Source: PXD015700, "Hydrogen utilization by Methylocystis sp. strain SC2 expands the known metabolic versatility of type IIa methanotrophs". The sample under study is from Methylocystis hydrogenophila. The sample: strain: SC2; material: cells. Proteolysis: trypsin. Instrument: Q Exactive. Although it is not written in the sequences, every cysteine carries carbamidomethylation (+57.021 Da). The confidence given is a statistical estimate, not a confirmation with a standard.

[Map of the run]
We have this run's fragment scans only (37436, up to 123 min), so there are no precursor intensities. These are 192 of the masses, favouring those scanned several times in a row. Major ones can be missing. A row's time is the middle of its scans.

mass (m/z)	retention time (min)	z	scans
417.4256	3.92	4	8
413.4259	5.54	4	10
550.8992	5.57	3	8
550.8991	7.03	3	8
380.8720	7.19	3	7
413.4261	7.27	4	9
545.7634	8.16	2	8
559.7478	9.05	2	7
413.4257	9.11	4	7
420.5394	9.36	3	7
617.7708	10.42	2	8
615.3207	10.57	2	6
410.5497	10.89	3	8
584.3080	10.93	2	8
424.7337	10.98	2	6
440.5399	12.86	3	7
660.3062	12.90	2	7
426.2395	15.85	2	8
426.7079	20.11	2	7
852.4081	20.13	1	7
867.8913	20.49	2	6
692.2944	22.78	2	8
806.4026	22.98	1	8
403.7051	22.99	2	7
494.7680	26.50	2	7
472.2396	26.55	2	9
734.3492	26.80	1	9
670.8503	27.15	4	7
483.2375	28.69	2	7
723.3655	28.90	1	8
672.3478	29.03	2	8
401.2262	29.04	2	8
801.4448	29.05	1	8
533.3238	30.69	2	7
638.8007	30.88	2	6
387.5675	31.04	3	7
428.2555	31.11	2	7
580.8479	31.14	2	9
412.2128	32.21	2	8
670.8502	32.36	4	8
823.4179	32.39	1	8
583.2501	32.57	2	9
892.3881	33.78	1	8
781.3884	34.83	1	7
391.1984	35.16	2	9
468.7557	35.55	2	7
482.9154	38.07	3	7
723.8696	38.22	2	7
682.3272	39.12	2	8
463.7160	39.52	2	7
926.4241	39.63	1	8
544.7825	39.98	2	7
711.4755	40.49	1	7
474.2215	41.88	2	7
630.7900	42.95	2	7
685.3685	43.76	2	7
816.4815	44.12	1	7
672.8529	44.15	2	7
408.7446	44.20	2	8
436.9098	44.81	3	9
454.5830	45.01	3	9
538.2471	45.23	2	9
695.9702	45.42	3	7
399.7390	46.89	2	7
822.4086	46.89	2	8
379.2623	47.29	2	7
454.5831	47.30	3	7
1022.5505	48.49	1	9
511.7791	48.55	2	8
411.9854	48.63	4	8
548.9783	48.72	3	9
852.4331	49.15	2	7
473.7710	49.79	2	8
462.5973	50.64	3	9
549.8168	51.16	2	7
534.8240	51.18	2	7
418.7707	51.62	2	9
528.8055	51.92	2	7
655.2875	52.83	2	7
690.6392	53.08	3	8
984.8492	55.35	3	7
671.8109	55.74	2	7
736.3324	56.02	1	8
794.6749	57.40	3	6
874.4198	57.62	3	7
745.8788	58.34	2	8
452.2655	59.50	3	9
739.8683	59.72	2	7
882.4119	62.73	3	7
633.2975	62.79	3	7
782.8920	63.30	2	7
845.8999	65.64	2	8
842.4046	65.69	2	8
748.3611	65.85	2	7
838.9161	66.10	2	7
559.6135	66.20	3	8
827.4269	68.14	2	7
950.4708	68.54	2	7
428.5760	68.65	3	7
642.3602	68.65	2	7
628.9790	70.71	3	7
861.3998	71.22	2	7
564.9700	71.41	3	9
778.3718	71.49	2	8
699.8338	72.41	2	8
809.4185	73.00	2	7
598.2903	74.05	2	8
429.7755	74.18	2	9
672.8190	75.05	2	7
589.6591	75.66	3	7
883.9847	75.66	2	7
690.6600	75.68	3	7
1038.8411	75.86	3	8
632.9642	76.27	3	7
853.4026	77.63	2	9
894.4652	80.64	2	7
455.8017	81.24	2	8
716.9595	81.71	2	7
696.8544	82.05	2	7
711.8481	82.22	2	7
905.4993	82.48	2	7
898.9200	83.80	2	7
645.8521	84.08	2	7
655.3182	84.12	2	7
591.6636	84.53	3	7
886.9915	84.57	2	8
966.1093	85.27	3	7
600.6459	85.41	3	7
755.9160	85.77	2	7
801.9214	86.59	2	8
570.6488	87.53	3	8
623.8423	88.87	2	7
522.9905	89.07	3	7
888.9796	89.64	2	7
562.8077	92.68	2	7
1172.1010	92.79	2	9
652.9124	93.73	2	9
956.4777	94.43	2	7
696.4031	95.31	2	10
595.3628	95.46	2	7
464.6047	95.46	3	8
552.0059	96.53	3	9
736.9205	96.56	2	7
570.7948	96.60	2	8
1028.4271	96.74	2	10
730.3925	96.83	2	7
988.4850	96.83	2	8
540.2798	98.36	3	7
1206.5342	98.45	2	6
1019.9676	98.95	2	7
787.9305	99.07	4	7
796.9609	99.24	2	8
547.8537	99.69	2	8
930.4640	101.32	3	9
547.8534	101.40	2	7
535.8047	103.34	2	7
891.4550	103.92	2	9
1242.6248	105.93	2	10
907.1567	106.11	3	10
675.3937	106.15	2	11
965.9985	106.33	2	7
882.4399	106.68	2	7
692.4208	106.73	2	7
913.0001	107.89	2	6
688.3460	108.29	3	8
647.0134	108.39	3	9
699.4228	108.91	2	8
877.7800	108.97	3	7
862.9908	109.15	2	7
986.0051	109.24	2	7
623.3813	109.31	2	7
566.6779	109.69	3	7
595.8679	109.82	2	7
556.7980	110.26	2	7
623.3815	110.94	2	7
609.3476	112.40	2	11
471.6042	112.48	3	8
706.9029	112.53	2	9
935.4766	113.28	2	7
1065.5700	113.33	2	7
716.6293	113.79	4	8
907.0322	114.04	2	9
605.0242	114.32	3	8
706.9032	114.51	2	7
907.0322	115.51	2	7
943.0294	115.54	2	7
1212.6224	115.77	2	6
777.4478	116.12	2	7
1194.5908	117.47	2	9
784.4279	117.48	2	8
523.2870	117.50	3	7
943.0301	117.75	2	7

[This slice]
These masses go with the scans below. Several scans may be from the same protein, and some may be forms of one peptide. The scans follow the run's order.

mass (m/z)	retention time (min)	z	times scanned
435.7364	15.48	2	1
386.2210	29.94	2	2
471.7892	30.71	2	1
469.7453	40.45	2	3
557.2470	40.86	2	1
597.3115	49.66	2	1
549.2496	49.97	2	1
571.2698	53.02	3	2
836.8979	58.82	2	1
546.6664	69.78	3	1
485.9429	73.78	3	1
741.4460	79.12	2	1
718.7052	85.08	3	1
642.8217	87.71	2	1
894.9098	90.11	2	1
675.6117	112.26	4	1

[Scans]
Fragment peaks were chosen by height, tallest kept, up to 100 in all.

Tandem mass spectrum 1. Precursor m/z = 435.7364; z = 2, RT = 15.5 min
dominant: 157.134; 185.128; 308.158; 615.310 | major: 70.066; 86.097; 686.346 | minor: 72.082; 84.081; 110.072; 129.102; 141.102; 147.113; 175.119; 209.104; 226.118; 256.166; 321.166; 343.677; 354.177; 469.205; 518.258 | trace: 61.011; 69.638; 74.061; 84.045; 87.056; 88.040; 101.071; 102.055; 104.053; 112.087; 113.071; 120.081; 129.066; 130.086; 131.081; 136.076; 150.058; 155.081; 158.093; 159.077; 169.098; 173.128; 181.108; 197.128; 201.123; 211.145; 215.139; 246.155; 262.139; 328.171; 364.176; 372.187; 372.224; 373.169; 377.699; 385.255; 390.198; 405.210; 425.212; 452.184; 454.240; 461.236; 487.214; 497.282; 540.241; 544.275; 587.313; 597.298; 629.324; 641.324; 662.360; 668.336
Peak annotations: 147.113 is y_1+ | 262.139 is y_2+ | 390.198 is y_3+ | 461.236 is y_4+ | 518.258 is y_5+ | 615.310 is y_6+ | 308.158 is y_6++ | 686.346 is y_7+ | 343.677 is y_7++ | 185.128 is b_2+ | 256.166 is b_3+ | 129.102 is y_1-H2O+ | 130.086 is y_1-NH3+ | 372.187 is y_3-H2O+ | 373.169 is y_3-NH3+ | 597.298 is y_6-H2O+ | 668.336 is y_7-H2O+ | 157.134 is a_2+ | 129.066 is int GA | 141.102 is int AP-CO | 155.081 is int PG | 169.098 is int AP | 226.118 is int APG | 354.177 is int PGAQ | 469.205 is int PGAQD | 70.066 is immonium P | 84.045 is immonium Q-NH3 | 84.081 is immonium K-NH3 | 86.097 is immonium L/I | 88.040 is immonium D | 101.071 is immonium Q
Best match: ALAPGAQDK
Confidence in the match: 99%
From: Thiamine phosphate synthase (EHO51_14020, A0A3G8M6Y5, Methylocystis rosea)

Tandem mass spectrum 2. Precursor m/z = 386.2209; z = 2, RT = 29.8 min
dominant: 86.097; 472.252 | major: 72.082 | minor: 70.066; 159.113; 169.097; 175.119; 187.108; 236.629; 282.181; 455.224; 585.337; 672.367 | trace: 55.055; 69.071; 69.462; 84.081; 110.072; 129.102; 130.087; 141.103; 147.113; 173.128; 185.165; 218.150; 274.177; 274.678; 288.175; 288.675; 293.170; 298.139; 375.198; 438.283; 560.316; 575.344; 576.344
Peak annotations: 175.119 is y_1+ | 375.198 is y_3+ | 472.252 is y_4+ | 236.629 is y_4++ | 585.337 is y_5+ | 293.170 is y_5++ | 672.367 is y_6+ | 187.108 is b_2+ | 455.224 is y_4-NH3+ | 169.097 is b_2-H2O+ | 282.181 is b_3-H2O+ | 159.113 is a_2+ | 298.139 is int PAE | 70.066 is immonium P | 72.082 is immonium V | 86.097 is immonium L/I
Best match: VSIPAER
Confidence in the match: 99%
From: Small ribosomal subunit protein uS13 (rpsM, A0A3G8M672, Methylocystis rosea)

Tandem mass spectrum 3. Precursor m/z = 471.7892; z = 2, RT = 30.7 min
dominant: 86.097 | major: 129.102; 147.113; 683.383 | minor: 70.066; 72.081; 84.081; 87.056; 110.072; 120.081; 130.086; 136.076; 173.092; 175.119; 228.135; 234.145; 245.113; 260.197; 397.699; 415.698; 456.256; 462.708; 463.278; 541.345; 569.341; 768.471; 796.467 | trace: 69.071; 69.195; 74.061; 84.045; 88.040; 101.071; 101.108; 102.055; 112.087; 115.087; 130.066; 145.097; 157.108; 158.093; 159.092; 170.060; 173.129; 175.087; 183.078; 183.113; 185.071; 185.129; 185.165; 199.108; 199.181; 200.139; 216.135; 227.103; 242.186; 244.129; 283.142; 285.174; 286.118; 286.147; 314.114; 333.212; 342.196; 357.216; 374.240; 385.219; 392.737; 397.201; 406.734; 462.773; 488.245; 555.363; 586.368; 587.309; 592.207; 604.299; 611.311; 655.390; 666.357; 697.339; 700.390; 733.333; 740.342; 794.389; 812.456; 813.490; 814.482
Peak annotations: 147.113 is y_1+ | 260.197 is y_2+ | 374.240 is y_3+ | 286.147 is b_2+ | 385.219 is b_3+ | 456.256 is b_4+ | 569.341 is b_5+ | 285.174 is b_5++ | 683.383 is b_6+ | 342.196 is b_6++ | 796.467 is b_7+ | 129.102 is y_1-H2O+ | 130.086 is y_1-NH3+ | 242.186 is y_2-H2O+ | 357.216 is y_3-NH3+ | 666.357 is b_6-NH3+ | 541.345 is a_5+ | 655.390 is a_6+ | 768.471 is a_7+ | 463.278 is p-NH3++ | 185.129 is int AI | 200.139 is int IN-CO | 228.135 is int IN | 72.081 is immonium V | 84.045 is immonium E-H2O | 84.081 is immonium K-NH3 | 86.097 is immonium L/I | 87.056 is immonium N | 101.108 is immonium K | 102.055 is immonium E | 112.087 is immonium R-NH3
Best match: REVAINIK
Confidence in the match: 99%
From: Small ribosomal subunit protein uS13 (rpsM, A0A3G8M672, Methylocystis rosea)

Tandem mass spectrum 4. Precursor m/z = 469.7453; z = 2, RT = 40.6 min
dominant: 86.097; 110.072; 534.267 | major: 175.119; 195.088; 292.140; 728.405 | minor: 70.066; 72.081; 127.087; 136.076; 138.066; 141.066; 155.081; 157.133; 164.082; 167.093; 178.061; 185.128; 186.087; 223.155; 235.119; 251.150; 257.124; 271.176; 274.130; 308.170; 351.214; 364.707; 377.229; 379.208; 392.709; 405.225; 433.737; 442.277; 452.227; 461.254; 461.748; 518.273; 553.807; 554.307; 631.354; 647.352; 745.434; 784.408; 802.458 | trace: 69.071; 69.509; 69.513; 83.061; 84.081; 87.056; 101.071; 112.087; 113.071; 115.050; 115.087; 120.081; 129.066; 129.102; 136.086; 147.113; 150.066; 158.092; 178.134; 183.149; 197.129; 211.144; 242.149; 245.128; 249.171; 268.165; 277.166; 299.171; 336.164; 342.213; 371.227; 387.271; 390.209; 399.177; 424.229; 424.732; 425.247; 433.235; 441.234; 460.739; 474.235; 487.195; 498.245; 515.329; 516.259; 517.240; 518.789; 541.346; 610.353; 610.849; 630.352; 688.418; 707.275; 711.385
Peak annotations: nothing assigned
Best match: unidentified

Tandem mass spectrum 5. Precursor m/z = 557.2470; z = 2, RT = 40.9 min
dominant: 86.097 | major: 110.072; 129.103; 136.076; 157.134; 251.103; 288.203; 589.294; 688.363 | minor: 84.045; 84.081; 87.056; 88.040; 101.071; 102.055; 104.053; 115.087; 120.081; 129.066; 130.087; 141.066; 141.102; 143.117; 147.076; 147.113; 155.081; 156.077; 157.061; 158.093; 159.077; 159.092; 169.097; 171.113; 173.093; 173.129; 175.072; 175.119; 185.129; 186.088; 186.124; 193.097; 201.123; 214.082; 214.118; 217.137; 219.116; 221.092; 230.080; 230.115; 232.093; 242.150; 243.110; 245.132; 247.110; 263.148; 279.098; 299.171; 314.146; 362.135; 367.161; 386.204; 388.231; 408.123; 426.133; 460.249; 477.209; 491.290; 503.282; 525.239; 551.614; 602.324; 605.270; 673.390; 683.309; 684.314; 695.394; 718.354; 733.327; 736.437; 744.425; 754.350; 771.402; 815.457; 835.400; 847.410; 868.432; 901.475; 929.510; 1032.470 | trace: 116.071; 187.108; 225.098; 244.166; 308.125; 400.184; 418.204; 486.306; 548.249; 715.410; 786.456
Peak annotations: 175.119 is y_1+ | 288.203 is y_2+ | 460.249 is y_4+ | 589.294 is y_5+ | 688.363 is y_6+ | 835.400 is y_7+ | 418.204 is y_7++ | 279.098 is b_2+ | 426.133 is b_3+ | 158.093 is y_1-NH3+ | 386.204 is y_3-NH3+ | 771.402 is y_7-CH4SO+ | 362.135 is b_3-CH4SO+ | 408.123 is b_3-H2O+ | 88.040 is a_1+ | 251.103 is a_2+ | 84.045 is immonium E-H2O | 86.097 is immonium L/I | 102.055 is immonium E | 104.053 is immonium M | 136.076 is immonium Y
Best match: DYM(+15.99)VEGDLR
Confidence in the match: 99%
From: Small ribosomal subunit protein uS13 (rpsM, A0A3G8M672, Methylocystis rosea)

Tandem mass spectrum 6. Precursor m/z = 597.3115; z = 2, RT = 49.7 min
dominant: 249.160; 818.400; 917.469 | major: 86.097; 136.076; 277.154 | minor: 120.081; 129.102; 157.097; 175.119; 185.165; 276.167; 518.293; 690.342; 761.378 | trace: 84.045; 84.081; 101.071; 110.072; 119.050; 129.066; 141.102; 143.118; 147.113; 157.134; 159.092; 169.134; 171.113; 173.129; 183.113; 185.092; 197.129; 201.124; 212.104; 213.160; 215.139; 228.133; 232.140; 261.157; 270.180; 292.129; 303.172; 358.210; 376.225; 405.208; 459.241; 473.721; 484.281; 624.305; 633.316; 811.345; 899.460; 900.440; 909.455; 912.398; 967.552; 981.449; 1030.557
Peak annotations: 175.119 is y_1+ | 276.167 is y_2+ | 405.208 is y_3+ | 518.293 is y_4+ | 633.316 is y_5+ | 690.342 is y_6+ | 761.378 is y_7+ | 818.400 is y_8+ | 917.469 is y_9+ | 459.241 is y_9++ | 1030.557 is y_10+ | 277.154 is b_2+ | 376.225 is b_3+ | 899.460 is y_9-H2O+ | 358.210 is b_3-H2O+ | 900.440 is b_9-H2O+ | 249.160 is a_2+ | 101.071 is int GA-CO | 129.066 is int GA | 129.102 is int VG-CO | 157.097 is int VG | 185.165 is int IV-CO | 213.160 is int IV | 228.133 is int VGA | 270.180 is int IVG | 84.045 is immonium E-H2O | 86.097 is immonium L/I | 136.076 is immonium Y
Best match: YIVGAGDIETR
Confidence in the match: 99%
From: Thiamine phosphate synthase (EHO51_14020, A0A3G8M6Y5, Methylocystis rosea)

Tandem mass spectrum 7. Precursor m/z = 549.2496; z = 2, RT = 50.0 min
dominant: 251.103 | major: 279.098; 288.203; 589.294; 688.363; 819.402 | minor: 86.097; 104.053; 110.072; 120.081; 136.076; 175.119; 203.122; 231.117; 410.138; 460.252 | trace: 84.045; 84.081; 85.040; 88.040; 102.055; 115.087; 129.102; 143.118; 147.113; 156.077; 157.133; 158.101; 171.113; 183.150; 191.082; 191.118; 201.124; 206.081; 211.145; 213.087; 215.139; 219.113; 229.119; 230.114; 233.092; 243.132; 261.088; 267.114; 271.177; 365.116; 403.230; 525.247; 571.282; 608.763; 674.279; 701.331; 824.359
Compared with scan 5, the neutral mass is about 15.99 Da lighter. Shared peaks include scan 5's b_2+, y_1+, y_2+, y_4+, y_5+ and y_6+. Moved by the same mass: scan 5's b_3+ to 410.138, y_7+ to 819.402.
Peak annotations: 175.119 is y_1+ | 288.203 is y_2+ | 403.230 is y_3+ | 460.252 is y_4+ | 589.294 is y_5+ | 688.363 is y_6+ | 819.402 is y_7+ | 279.098 is b_2+ | 410.138 is b_3+ | 271.177 is y_2-NH3+ | 571.282 is y_5-H2O+ | 261.088 is b_2-H2O+ | 88.040 is a_1+ | 251.103 is a_2+ | 201.124 is int VE-CO | 203.122 is int MV-CO | 229.119 is int VE | 231.117 is int MV | 84.045 is immonium E-H2O | 86.097 is immonium L/I | 102.055 is immonium E | 104.053 is immonium M | 136.076 is immonium Y
Best match: DYMVEGDLR
Confidence in the match: 99%
From: Small ribosomal subunit protein uS13 (rpsM, A0A3G8M672, Methylocystis rosea)

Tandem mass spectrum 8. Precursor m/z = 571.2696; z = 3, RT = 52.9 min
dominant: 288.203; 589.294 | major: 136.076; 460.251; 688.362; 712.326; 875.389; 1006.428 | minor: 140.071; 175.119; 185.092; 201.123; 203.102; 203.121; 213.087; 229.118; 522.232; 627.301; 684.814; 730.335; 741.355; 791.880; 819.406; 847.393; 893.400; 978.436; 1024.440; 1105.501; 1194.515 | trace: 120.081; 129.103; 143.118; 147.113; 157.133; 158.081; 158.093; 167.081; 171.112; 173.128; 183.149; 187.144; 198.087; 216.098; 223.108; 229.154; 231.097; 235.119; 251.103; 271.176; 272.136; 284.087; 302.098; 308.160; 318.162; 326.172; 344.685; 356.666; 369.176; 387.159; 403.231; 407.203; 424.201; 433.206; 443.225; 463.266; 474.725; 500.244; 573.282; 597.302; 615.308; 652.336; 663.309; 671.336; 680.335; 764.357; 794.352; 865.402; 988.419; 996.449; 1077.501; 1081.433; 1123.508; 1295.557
Against scan 7, this peptide measures about 614.30 Da heavier. Shared peaks include scan 7's y_1+, y_2+, y_3+, y_4+, y_5+, y_6+ and y_7+. Moved by the same mass: that scan's b_2+ to 893.400 (b_7+ here), b_3+ to 1024.440 (b_8+ here).
Peak annotations: 175.119 is y_1+ | 288.203 is y_2+ | 403.231 is y_3+ | 460.251 is y_4+ | 589.294 is y_5+ | 688.362 is y_6+ | 344.685 is y_6++ | 819.406 is y_7+ | 627.301 is y_10++ | 684.814 is y_11++ | 741.355 is y_12++ | 791.880 is y_13++ | 231.097 is b_2+ | 615.308 is b_5+ | 308.160 is b_5++ | 730.335 is b_6+ | 893.400 is b_7+ | 1024.440 is b_8+ | 1123.508 is b_9+ | 158.093 is y_1-NH3+ | 271.176 is y_2-NH3+ | 443.225 is y_4-NH3+ | 671.336 is y_6-NH3+ | 213.087 is b_2-H2O+ | 326.172 is b_3-H2O+ | 597.302 is b_5-H2O+ | 712.326 is b_6-H2O+ | 356.666 is b_6-H2O++ | 875.389 is b_7-H2O+ | 1006.428 is b_8-H2O+ | 1105.501 is b_9-H2O+ | 203.102 is a_2+ | 865.402 is a_7+ | 996.449 is a_8+ | 201.123 is int ID-CO | 229.118 is int ID | 272.136 is int DR | 284.087 is int EGD-H2O | 302.098 is int EGD | 387.159 is int DRD | 500.244 is int IDRD | 136.076 is immonium Y
Best match: ETIDRDYMVEGDLR
Confidence in the match: 99%
From: Small ribosomal subunit protein uS13 (rpsM, A0A3G8M672, Methylocystis rosea)

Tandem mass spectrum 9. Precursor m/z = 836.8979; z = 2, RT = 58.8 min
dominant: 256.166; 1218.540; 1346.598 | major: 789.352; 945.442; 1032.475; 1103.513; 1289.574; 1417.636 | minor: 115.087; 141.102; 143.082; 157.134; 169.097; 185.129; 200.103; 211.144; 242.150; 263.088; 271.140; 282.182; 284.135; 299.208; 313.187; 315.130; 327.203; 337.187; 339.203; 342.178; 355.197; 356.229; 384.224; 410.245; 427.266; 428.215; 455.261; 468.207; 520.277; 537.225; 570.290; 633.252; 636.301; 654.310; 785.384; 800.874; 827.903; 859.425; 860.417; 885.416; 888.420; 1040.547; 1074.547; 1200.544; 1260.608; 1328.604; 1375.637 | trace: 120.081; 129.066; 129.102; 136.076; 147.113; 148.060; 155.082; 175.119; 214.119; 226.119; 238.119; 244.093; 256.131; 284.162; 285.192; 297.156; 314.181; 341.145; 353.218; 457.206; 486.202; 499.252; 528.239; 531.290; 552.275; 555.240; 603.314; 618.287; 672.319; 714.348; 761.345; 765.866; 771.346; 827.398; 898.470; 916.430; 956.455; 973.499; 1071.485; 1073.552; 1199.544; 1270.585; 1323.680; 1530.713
Peak annotations: 148.060 is y_1+ | 263.088 is y_2+ | 633.252 is y_5+ | 789.352 is y_6+ | 888.420 is y_7+ | 945.442 is y_8+ | 1032.475 is y_9+ | 1103.513 is y_10+ | 1218.540 is y_11+ | 1289.574 is y_12+ | 1346.598 is y_13+ | 1417.636 is y_14+ | 1530.713 is y_15+ | 765.866 is y_15++ | 143.082 is b_2+ | 256.166 is b_3+ | 327.203 is b_4+ | 384.224 is b_5+ | 455.261 is b_6+ | 570.290 is b_7+ | 785.384 is b_10+ | 1040.547 is b_12+ | 1323.680 is b_14+ | 771.346 is y_6-H2O+ | 552.275 is b_7-H2O+ | 115.087 is a_2+ | 299.208 is a_4+ | 356.229 is a_5+ | 427.266 is a_6+ | 129.066 is int AG | 157.134 is int AL-CO | 185.129 is int AL | 200.103 is int AGA | 242.150 is int LAG | 244.093 is int GAD | 313.187 is int ALAG | 315.130 is int AGAD | 486.202 is int PWSD
Best match: AALAGADASGVRPWSDE
Confidence in the match: 99%
From: 2-amino-4-hydroxy-6-hydroxymethyldihydropteridine pyrophosphokinase (folK, A0A3G8M1R6, Methylocystis rosea)

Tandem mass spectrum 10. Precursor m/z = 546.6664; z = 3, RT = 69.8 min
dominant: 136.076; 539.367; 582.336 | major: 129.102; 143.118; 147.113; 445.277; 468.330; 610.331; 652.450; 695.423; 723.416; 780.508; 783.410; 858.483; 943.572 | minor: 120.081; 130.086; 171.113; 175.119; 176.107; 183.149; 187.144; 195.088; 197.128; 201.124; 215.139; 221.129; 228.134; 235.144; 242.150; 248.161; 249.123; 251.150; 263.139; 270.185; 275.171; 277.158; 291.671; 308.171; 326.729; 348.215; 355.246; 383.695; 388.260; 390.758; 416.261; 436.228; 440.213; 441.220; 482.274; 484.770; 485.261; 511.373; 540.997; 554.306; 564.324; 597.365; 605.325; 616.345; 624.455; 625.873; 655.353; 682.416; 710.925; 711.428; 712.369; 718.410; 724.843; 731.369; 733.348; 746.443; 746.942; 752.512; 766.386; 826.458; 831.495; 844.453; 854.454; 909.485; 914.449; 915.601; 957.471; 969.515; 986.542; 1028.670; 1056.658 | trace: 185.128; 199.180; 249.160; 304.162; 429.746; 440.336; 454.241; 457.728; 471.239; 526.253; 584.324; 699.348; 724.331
Peak annotations: 147.113 is y_1+ | 275.171 is y_3+ | 445.277 is y_5+ | 582.336 is y_6+ | 291.671 is y_6++ | 695.423 is y_7+ | 348.215 is y_7++ | 858.483 is y_8+ | 429.746 is y_8++ | 986.542 is y_9+ | 355.246 is b_3+ | 468.330 is b_4+ | 539.367 is b_5+ | 270.185 is b_5++ | 652.450 is b_6+ | 326.729 is b_6++ | 780.508 is b_7+ | 390.758 is b_7++ | 943.572 is b_8+ | 1056.658 is b_9+ | 597.365 is b_10++ | 625.873 is b_11++ | 682.416 is b_12++ | 710.925 is b_13++ | 746.443 is b_14++ | 129.102 is y_1-H2O+ | 130.086 is y_1-NH3+ | 201.124 is y_2-NH3+ | 969.515 is y_9-NH3+ | 485.261 is y_9-NH3++ | 120.081 is b_2-NH3++ | 440.336 is a_4+ | 511.373 is a_5+ | 624.455 is a_6+ | 752.512 is a_7+ | 143.118 is int GI-CO | 171.113 is int GI | 185.128 is int IA | 195.088 is int HG | 228.134 is int GIG | 242.150 is int LQ | 251.150 is int IH | 308.171 is int IHG | 471.239 is int YIHG | 136.076 is immonium Y | 711.428 is b_13++ 13C | 746.942 is b_14++ 13C
Best match: RVVIALQYIHGIGAK
Confidence in the match: 99%
From: Small ribosomal subunit protein uS13 (rpsM, A0A3G8M672, Methylocystis rosea)
Probable second peptide in the scan: RDPIAGLMQTIHER (3+), giving 175.119 is y_1+ | 304.162 is y_2+ | 441.220 is y_3+ | 482.274 is b_4+ | 554.306 is y_4+ | 610.331 is b_6+ | 655.353 is y_5+ | 723.416 is b_7+ | 783.410 is y_6+ | 854.454 is b_8+ | 914.449 is y_7+

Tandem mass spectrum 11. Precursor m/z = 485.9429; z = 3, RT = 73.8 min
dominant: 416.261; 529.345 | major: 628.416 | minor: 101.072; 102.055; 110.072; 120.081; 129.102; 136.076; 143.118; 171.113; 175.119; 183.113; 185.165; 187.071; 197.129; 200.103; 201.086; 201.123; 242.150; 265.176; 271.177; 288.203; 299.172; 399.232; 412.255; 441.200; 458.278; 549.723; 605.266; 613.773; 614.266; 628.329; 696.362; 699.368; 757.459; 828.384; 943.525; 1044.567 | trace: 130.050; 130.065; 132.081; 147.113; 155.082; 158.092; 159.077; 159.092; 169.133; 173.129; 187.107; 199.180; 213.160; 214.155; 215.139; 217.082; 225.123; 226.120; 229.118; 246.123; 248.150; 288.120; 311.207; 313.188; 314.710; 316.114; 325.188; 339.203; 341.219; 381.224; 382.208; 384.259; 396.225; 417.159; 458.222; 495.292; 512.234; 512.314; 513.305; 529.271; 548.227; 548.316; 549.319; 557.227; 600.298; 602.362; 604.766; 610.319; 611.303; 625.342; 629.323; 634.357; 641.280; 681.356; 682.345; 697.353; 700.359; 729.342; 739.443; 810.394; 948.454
Peak annotations: 175.119 is y_1+ | 288.203 is y_2+ | 416.261 is y_3+ | 529.345 is y_4+ | 265.176 is y_4++ | 628.416 is y_5+ | 314.710 is y_5++ | 757.459 is y_6+ | 943.525 is y_8+ | 1044.567 is y_9+ | 171.113 is b_2+ | 299.172 is b_3+ | 412.255 is b_4+ | 513.305 is b_5+ | 628.329 is b_6+ | 699.368 is b_7+ | 158.092 is y_1-NH3+ | 399.232 is y_3-NH3+ | 512.314 is y_4-NH3+ | 739.443 is y_6-H2O+ | 634.357 is y_11-H2O++ | 495.292 is b_5-H2O+ | 610.319 is b_6-H2O+ | 611.303 is b_6-NH3+ | 681.356 is b_7-H2O+ | 682.345 is b_7-NH3+ | 810.394 is b_8-H2O+ | 143.118 is a_2+ | 271.177 is a_3+ | 384.259 is a_4+ | 159.077 is int DA-CO | 185.165 is int VL-CO | 187.071 is int DA | 197.129 is int LT-H2O | 200.103 is int AQ | 201.086 is int AE | 201.123 is int EV-CO | 213.160 is int VL | 214.155 is int QL-CO | 215.139 is int LT | 217.082 is int TD | 229.118 is int EV | 242.150 is int QL | 288.120 is int TDA | 313.188 is int AQL | 316.114 is int DAE | 341.219 is int VLQ | 417.159 is int TDAE | 458.222 is int QLTD | 101.072 is immonium Q | 102.055 is immonium E
Best match: VAQLTDAEVLQIR
Confidence in the match: 99%
From: Small ribosomal subunit protein uS13 (rpsM, A0A3G8M672, Methylocystis rosea)

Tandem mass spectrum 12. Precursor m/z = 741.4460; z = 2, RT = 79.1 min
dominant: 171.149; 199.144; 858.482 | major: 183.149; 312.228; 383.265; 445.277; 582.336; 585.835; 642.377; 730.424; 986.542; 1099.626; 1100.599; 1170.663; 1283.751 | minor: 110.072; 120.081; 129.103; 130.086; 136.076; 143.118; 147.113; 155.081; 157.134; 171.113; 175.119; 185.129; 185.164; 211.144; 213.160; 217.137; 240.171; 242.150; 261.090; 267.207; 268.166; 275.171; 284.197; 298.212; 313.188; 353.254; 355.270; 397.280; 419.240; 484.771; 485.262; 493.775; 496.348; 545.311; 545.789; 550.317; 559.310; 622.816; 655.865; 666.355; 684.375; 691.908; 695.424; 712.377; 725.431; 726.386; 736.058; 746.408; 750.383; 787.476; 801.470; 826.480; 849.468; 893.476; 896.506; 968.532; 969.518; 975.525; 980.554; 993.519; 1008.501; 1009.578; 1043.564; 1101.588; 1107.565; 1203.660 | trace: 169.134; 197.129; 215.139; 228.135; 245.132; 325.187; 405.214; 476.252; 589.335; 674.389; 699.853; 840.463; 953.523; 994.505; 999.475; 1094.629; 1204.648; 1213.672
Compared with scan 10, the neutral mass is about 156.10 Da lighter. Recurring here: scan 10's y_1+, y_3+, y_5+, y_6+, y_7+, y_8+ and y_9+. Moved by the same mass: scan 10's b_3+ to 199.144 (b_2+ here), b_4+ to 312.228 (b_3+ here), b_5+ to 383.265 (b_4+ here), b_6+ to 496.348 (b_5+ here), b_8+ to 787.476 (b_7+ here).
Peak annotations: 147.113 is y_1+ | 275.171 is y_3+ | 445.277 is y_5+ | 582.336 is y_6+ | 695.424 is y_7+ | 858.482 is y_8+ | 986.542 is y_9+ | 493.775 is y_9++ | 1099.626 is y_10+ | 550.317 is y_10++ | 1170.663 is y_11+ | 585.835 is y_11++ | 1283.751 is y_12+ | 642.377 is y_12++ | 691.908 is y_13++ | 199.144 is b_2+ | 312.228 is b_3+ | 383.265 is b_4+ | 496.348 is b_5+ | 787.476 is b_7+ | 1094.629 is b_10+ | 129.103 is y_1-H2O+ | 130.086 is y_1-NH3+ | 969.518 is y_9-NH3+ | 485.262 is y_9-NH3++ | 171.149 is a_2+ | 355.270 is a_4+ | 157.134 is int IA-CO | 185.129 is int IA | 185.164 is int VI-CO | 213.160 is int VI | 228.135 is int GIG | 242.150 is int LQ | 284.197 is int VIA | 298.212 is int IAL | 313.188 is int ALQ | 397.280 is int VIAL | 405.214 is int LQY | 476.252 is int ALQY | 110.072 is immonium H | 136.076 is immonium Y
Best match: VVIALQYIHGIGAK
Confidence in the match: 99%
From: Small ribosomal subunit protein uS13 (rpsM, A0A3G8M672, Methylocystis rosea)
Probable second peptide in the scan: IGPIGGQGAPLTPFR (2+), giving 171.113 is b_2+ | 175.119 is y_1+ | 268.166 is b_3+ | 419.240 is y_3+ | 730.424 is y_6+ | 1043.564 is y_10+ | 1213.672 is y_12+

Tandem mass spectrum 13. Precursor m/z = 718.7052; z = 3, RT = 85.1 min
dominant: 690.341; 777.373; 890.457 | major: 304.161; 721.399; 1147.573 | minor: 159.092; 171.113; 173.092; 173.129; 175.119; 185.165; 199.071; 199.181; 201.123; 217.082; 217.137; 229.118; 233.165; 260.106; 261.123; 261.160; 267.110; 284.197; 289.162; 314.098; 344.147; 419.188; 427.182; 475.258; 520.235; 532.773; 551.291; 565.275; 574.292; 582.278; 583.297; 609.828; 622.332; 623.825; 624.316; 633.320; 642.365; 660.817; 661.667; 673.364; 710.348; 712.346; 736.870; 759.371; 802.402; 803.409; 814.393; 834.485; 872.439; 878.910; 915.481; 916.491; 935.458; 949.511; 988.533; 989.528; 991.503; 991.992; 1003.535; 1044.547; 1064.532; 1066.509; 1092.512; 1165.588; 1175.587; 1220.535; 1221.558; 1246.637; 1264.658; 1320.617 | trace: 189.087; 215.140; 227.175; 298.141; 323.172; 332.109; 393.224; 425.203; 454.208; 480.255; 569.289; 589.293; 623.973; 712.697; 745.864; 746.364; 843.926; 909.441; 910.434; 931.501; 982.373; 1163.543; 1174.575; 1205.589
Peak annotations: 175.119 is y_1+ | 304.161 is y_2+ | 419.188 is y_3+ | 520.235 is y_4+ | 633.320 is y_5+ | 690.341 is y_6+ | 777.373 is y_7+ | 890.457 is y_8+ | 989.528 is y_9+ | 1205.589 is y_11+ | 1320.617 is y_12+ | 660.817 is y_12++ | 393.224 is b_4+ | 480.255 is b_5+ | 551.291 is b_6+ | 622.332 is b_7+ | 721.399 is b_8+ | 834.485 is b_9+ | 949.511 is b_10+ | 475.258 is b_10++ | 1064.532 is b_11+ | 532.773 is b_11++ | 1165.588 is b_12+ | 583.297 is b_12++ | 1264.658 is b_13+ | 872.439 is y_8-H2O+ | 931.501 is b_10-H2O+ | 1147.573 is b_12-H2O+ | 574.292 is b_12-H2O++ | 1246.637 is b_13-H2O+ | 623.825 is b_13-H2O++ | 712.697 is p-H2O+++ | 171.113 is int AV | 173.129 is int TV-CO | 189.087 is int DT-CO | 199.071 is int DT-H2O | 201.123 is int TV | 215.140 is int LT | 217.082 is int DT | 229.118 is int LD | 284.197 is int AVL | 314.098 is int DDT-H2O | 332.109 is int DDT | 344.147 is int LDD
Best match: GVVHSAAVLDDTVLSGLTDER
Confidence in the match: 99%
From: SDR family NAD(P)-dependent oxidoreductase (F7D13_12040, A0ABX6EIU5, Methylocystis rosea)

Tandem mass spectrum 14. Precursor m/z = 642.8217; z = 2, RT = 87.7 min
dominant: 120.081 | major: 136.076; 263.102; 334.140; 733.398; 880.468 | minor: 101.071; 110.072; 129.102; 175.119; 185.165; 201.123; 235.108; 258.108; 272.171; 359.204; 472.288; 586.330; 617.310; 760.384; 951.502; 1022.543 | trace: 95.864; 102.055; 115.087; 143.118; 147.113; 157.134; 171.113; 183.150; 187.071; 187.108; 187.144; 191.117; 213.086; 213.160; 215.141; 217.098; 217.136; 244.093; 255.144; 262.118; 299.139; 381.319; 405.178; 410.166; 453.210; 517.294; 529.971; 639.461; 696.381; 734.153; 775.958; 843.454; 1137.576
Peak annotations: 175.119 is y_1+ | 272.171 is y_2+ | 359.204 is y_3+ | 472.288 is y_4+ | 586.330 is y_5+ | 733.398 is y_6+ | 880.468 is y_7+ | 951.502 is y_8+ | 1022.543 is y_9+ | 1137.576 is y_10+ | 263.102 is b_2+ | 334.140 is b_3+ | 405.178 is b_4+ | 255.144 is y_2-NH3+ | 235.108 is a_2+ | 187.071 is int DA | 201.123 is int IS | 258.108 is int DAA | 262.118 is int FN | 120.081 is immonium F
Best match: FDAAFFNISPR
Confidence in the match: 99%
From: SDR family NAD(P)-dependent oxidoreductase (F7D13_12040, A0ABX6EIU5, Methylocystis rosea)

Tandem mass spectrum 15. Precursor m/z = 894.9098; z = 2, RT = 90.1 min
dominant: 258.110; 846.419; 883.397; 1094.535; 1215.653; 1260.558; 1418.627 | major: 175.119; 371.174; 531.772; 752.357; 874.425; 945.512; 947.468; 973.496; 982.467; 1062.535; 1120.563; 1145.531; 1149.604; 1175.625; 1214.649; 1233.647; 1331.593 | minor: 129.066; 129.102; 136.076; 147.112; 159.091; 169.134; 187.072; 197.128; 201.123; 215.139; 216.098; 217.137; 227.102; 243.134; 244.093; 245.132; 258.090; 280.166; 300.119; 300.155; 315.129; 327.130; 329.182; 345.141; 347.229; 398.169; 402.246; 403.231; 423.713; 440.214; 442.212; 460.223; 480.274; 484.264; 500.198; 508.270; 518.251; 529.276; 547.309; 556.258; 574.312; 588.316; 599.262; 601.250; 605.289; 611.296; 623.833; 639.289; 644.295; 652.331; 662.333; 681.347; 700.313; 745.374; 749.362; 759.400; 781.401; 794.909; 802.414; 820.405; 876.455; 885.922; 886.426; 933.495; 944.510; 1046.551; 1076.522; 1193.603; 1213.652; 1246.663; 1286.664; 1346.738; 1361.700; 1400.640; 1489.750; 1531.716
Peak annotations: 175.119 is y_1+ | 403.231 is y_3+ | 605.289 is y_5+ | 752.357 is y_6+ | 883.397 is y_7+ | 982.467 is y_8+ | 1145.531 is y_9+ | 1260.558 is y_10+ | 1331.593 is y_11+ | 1418.627 is y_12+ | 1531.716 is y_13+ | 129.066 is b_2+ | 258.110 is b_3+ | 644.295 is b_7+ | 440.214 is b_5-H2O+ | 300.155 is int GEL | 136.076 is immonium Y
Best match: AGELSADYVMFSDLDR
Confidence in the match: 99%
From: Thiamine phosphate synthase (EHO51_14020, A0A3G8M6Y5, Methylocystis rosea)

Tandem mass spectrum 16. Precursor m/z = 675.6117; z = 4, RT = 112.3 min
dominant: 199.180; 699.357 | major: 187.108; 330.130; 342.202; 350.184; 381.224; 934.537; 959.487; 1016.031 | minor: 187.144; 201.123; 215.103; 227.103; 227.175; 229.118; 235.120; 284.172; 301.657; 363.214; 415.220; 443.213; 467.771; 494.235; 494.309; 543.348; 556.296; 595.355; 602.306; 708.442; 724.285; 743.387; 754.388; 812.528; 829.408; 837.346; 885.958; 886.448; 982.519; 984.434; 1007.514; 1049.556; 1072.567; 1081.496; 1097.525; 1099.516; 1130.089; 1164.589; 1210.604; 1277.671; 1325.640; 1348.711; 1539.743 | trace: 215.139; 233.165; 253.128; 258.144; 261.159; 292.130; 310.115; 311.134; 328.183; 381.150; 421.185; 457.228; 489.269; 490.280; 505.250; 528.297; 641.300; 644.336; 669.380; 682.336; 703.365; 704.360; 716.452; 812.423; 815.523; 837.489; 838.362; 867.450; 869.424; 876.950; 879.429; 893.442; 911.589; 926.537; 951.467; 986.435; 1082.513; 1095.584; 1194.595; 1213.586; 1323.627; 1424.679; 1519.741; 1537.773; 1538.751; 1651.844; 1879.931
Peak annotations: 284.172 is y_2+ | 381.224 is y_3+ | 494.309 is y_4+ | 595.355 is y_5+ | 708.442 is y_6+ | 837.489 is y_7+ | 934.537 is y_8+ | 467.771 is y_8++ | 1049.556 is y_9+ | 1164.589 is y_10+ | 1277.671 is y_11+ | 1348.711 is y_12+ | 743.387 is y_13++ | 829.408 is y_15++ | 885.958 is y_16++ | 959.487 is y_17++ | 1016.031 is y_18++ | 1072.567 is y_19++ | 1130.089 is y_20++ | 227.175 is b_2+ | 342.202 is b_3+ | 556.296 is b_5+ | 669.380 is b_6+ | 363.214 is y_3-H2O+ | 876.950 is y_16-H2O++ | 1007.514 is y_18-NH3++ | 199.180 is a_2+ | 187.108 is int DV-CO | 201.123 is int ID-CO | 215.103 is int DV | 227.103 is int PE | 229.118 is int ID | 233.165 is int LF-CO | 235.120 is int PH | 261.159 is int LF | 310.115 is int GDH | 330.130 is int DVD | 381.150 is int GDHA | 443.213 is int IDVD | 489.269 is int DILF
Best match: LIDVDILFLGDHAIDDPELTLPHK
Confidence in the match: 99%
From: 2-amino-4-hydroxy-6-hydroxymethyldihydropteridine pyrophosphokinase (folK, A0A3G8M1R6, Methylocystis rosea)
Probable second peptide in the scan: LTMLSGEFYGLIPPMAQR (3+), giving 215.139 is b_2+ | 602.306 is y_5+ | 699.357 is y_6+ | 879.429 is b_8+ | 1099.516 is b_10+

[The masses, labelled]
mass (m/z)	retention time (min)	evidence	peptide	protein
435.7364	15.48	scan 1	ALAPGAQDK	Thiamine phosphate synthase (A0A3G8M6Y5)
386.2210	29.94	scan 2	VSIPAER	rpsM
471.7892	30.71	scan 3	REVAINIK	rpsM
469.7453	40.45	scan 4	unlabelled	-
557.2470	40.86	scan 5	DYM(+15.99)VEGDLR	rpsM
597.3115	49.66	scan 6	YIVGAGDIETR	Thiamine phosphate synthase (A0A3G8M6Y5)
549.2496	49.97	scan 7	DYMVEGDLR	rpsM
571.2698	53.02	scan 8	ETIDRDYMVEGDLR	rpsM
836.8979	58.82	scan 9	AALAGADASGVRPWSDE	folK
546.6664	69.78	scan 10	RVVIALQYIHGIGAK	rpsM
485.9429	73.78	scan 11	VAQLTDAEVLQIR	rpsM
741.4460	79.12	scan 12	VVIALQYIHGIGAK	rpsM
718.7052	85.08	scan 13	GVVHSAAVLDDTVLSGLTDER	SDR family NAD(P)-dependent oxidoreductase (A0ABX6EIU5)
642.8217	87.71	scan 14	FDAAFFNISPR	SDR family NAD(P)-dependent oxidoreductase (A0ABX6EIU5)
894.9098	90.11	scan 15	AGELSADYVMFSDLDR	Thiamine phosphate synthase (A0A3G8M6Y5)
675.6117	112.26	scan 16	LIDVDILFLGDHAIDDPELTLPHK	folK

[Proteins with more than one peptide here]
- Scans 1, 6 and 15: 3 peptides of Thiamine phosphate synthase (EHO51_14020, A0A3G8M6Y5, Methylocystis rosea). These scans cover residues 55-63, 104-114 and 120-135 of its 203 residues.
- Scans 2, 3, 5, 7, 8, 10, 11 and 12: 7 peptides of Small ribosomal subunit protein uS13 (rpsM, A0A3G8M672, Methylocystis rosea). These scans cover residues 14-28, 37-43 and 45-79 of its 122 residues.
- Scans 9 and 16: 2 peptides of 2-amino-4-hydroxy-6-hydroxymethyldihydropteridine pyrophosphokinase (folK, A0A3G8M1R6, Methylocystis rosea). These scans cover residues 92-115 and 143-159 of its 159 residues.
- Scans 13 and 14: 2 peptides of SDR family NAD(P)-dependent oxidoreductase (F7D13_12040, A0ABX6EIU5, Methylocystis rosea). These scans cover residues 93-103 and 1853-1873 of its 2120 residues.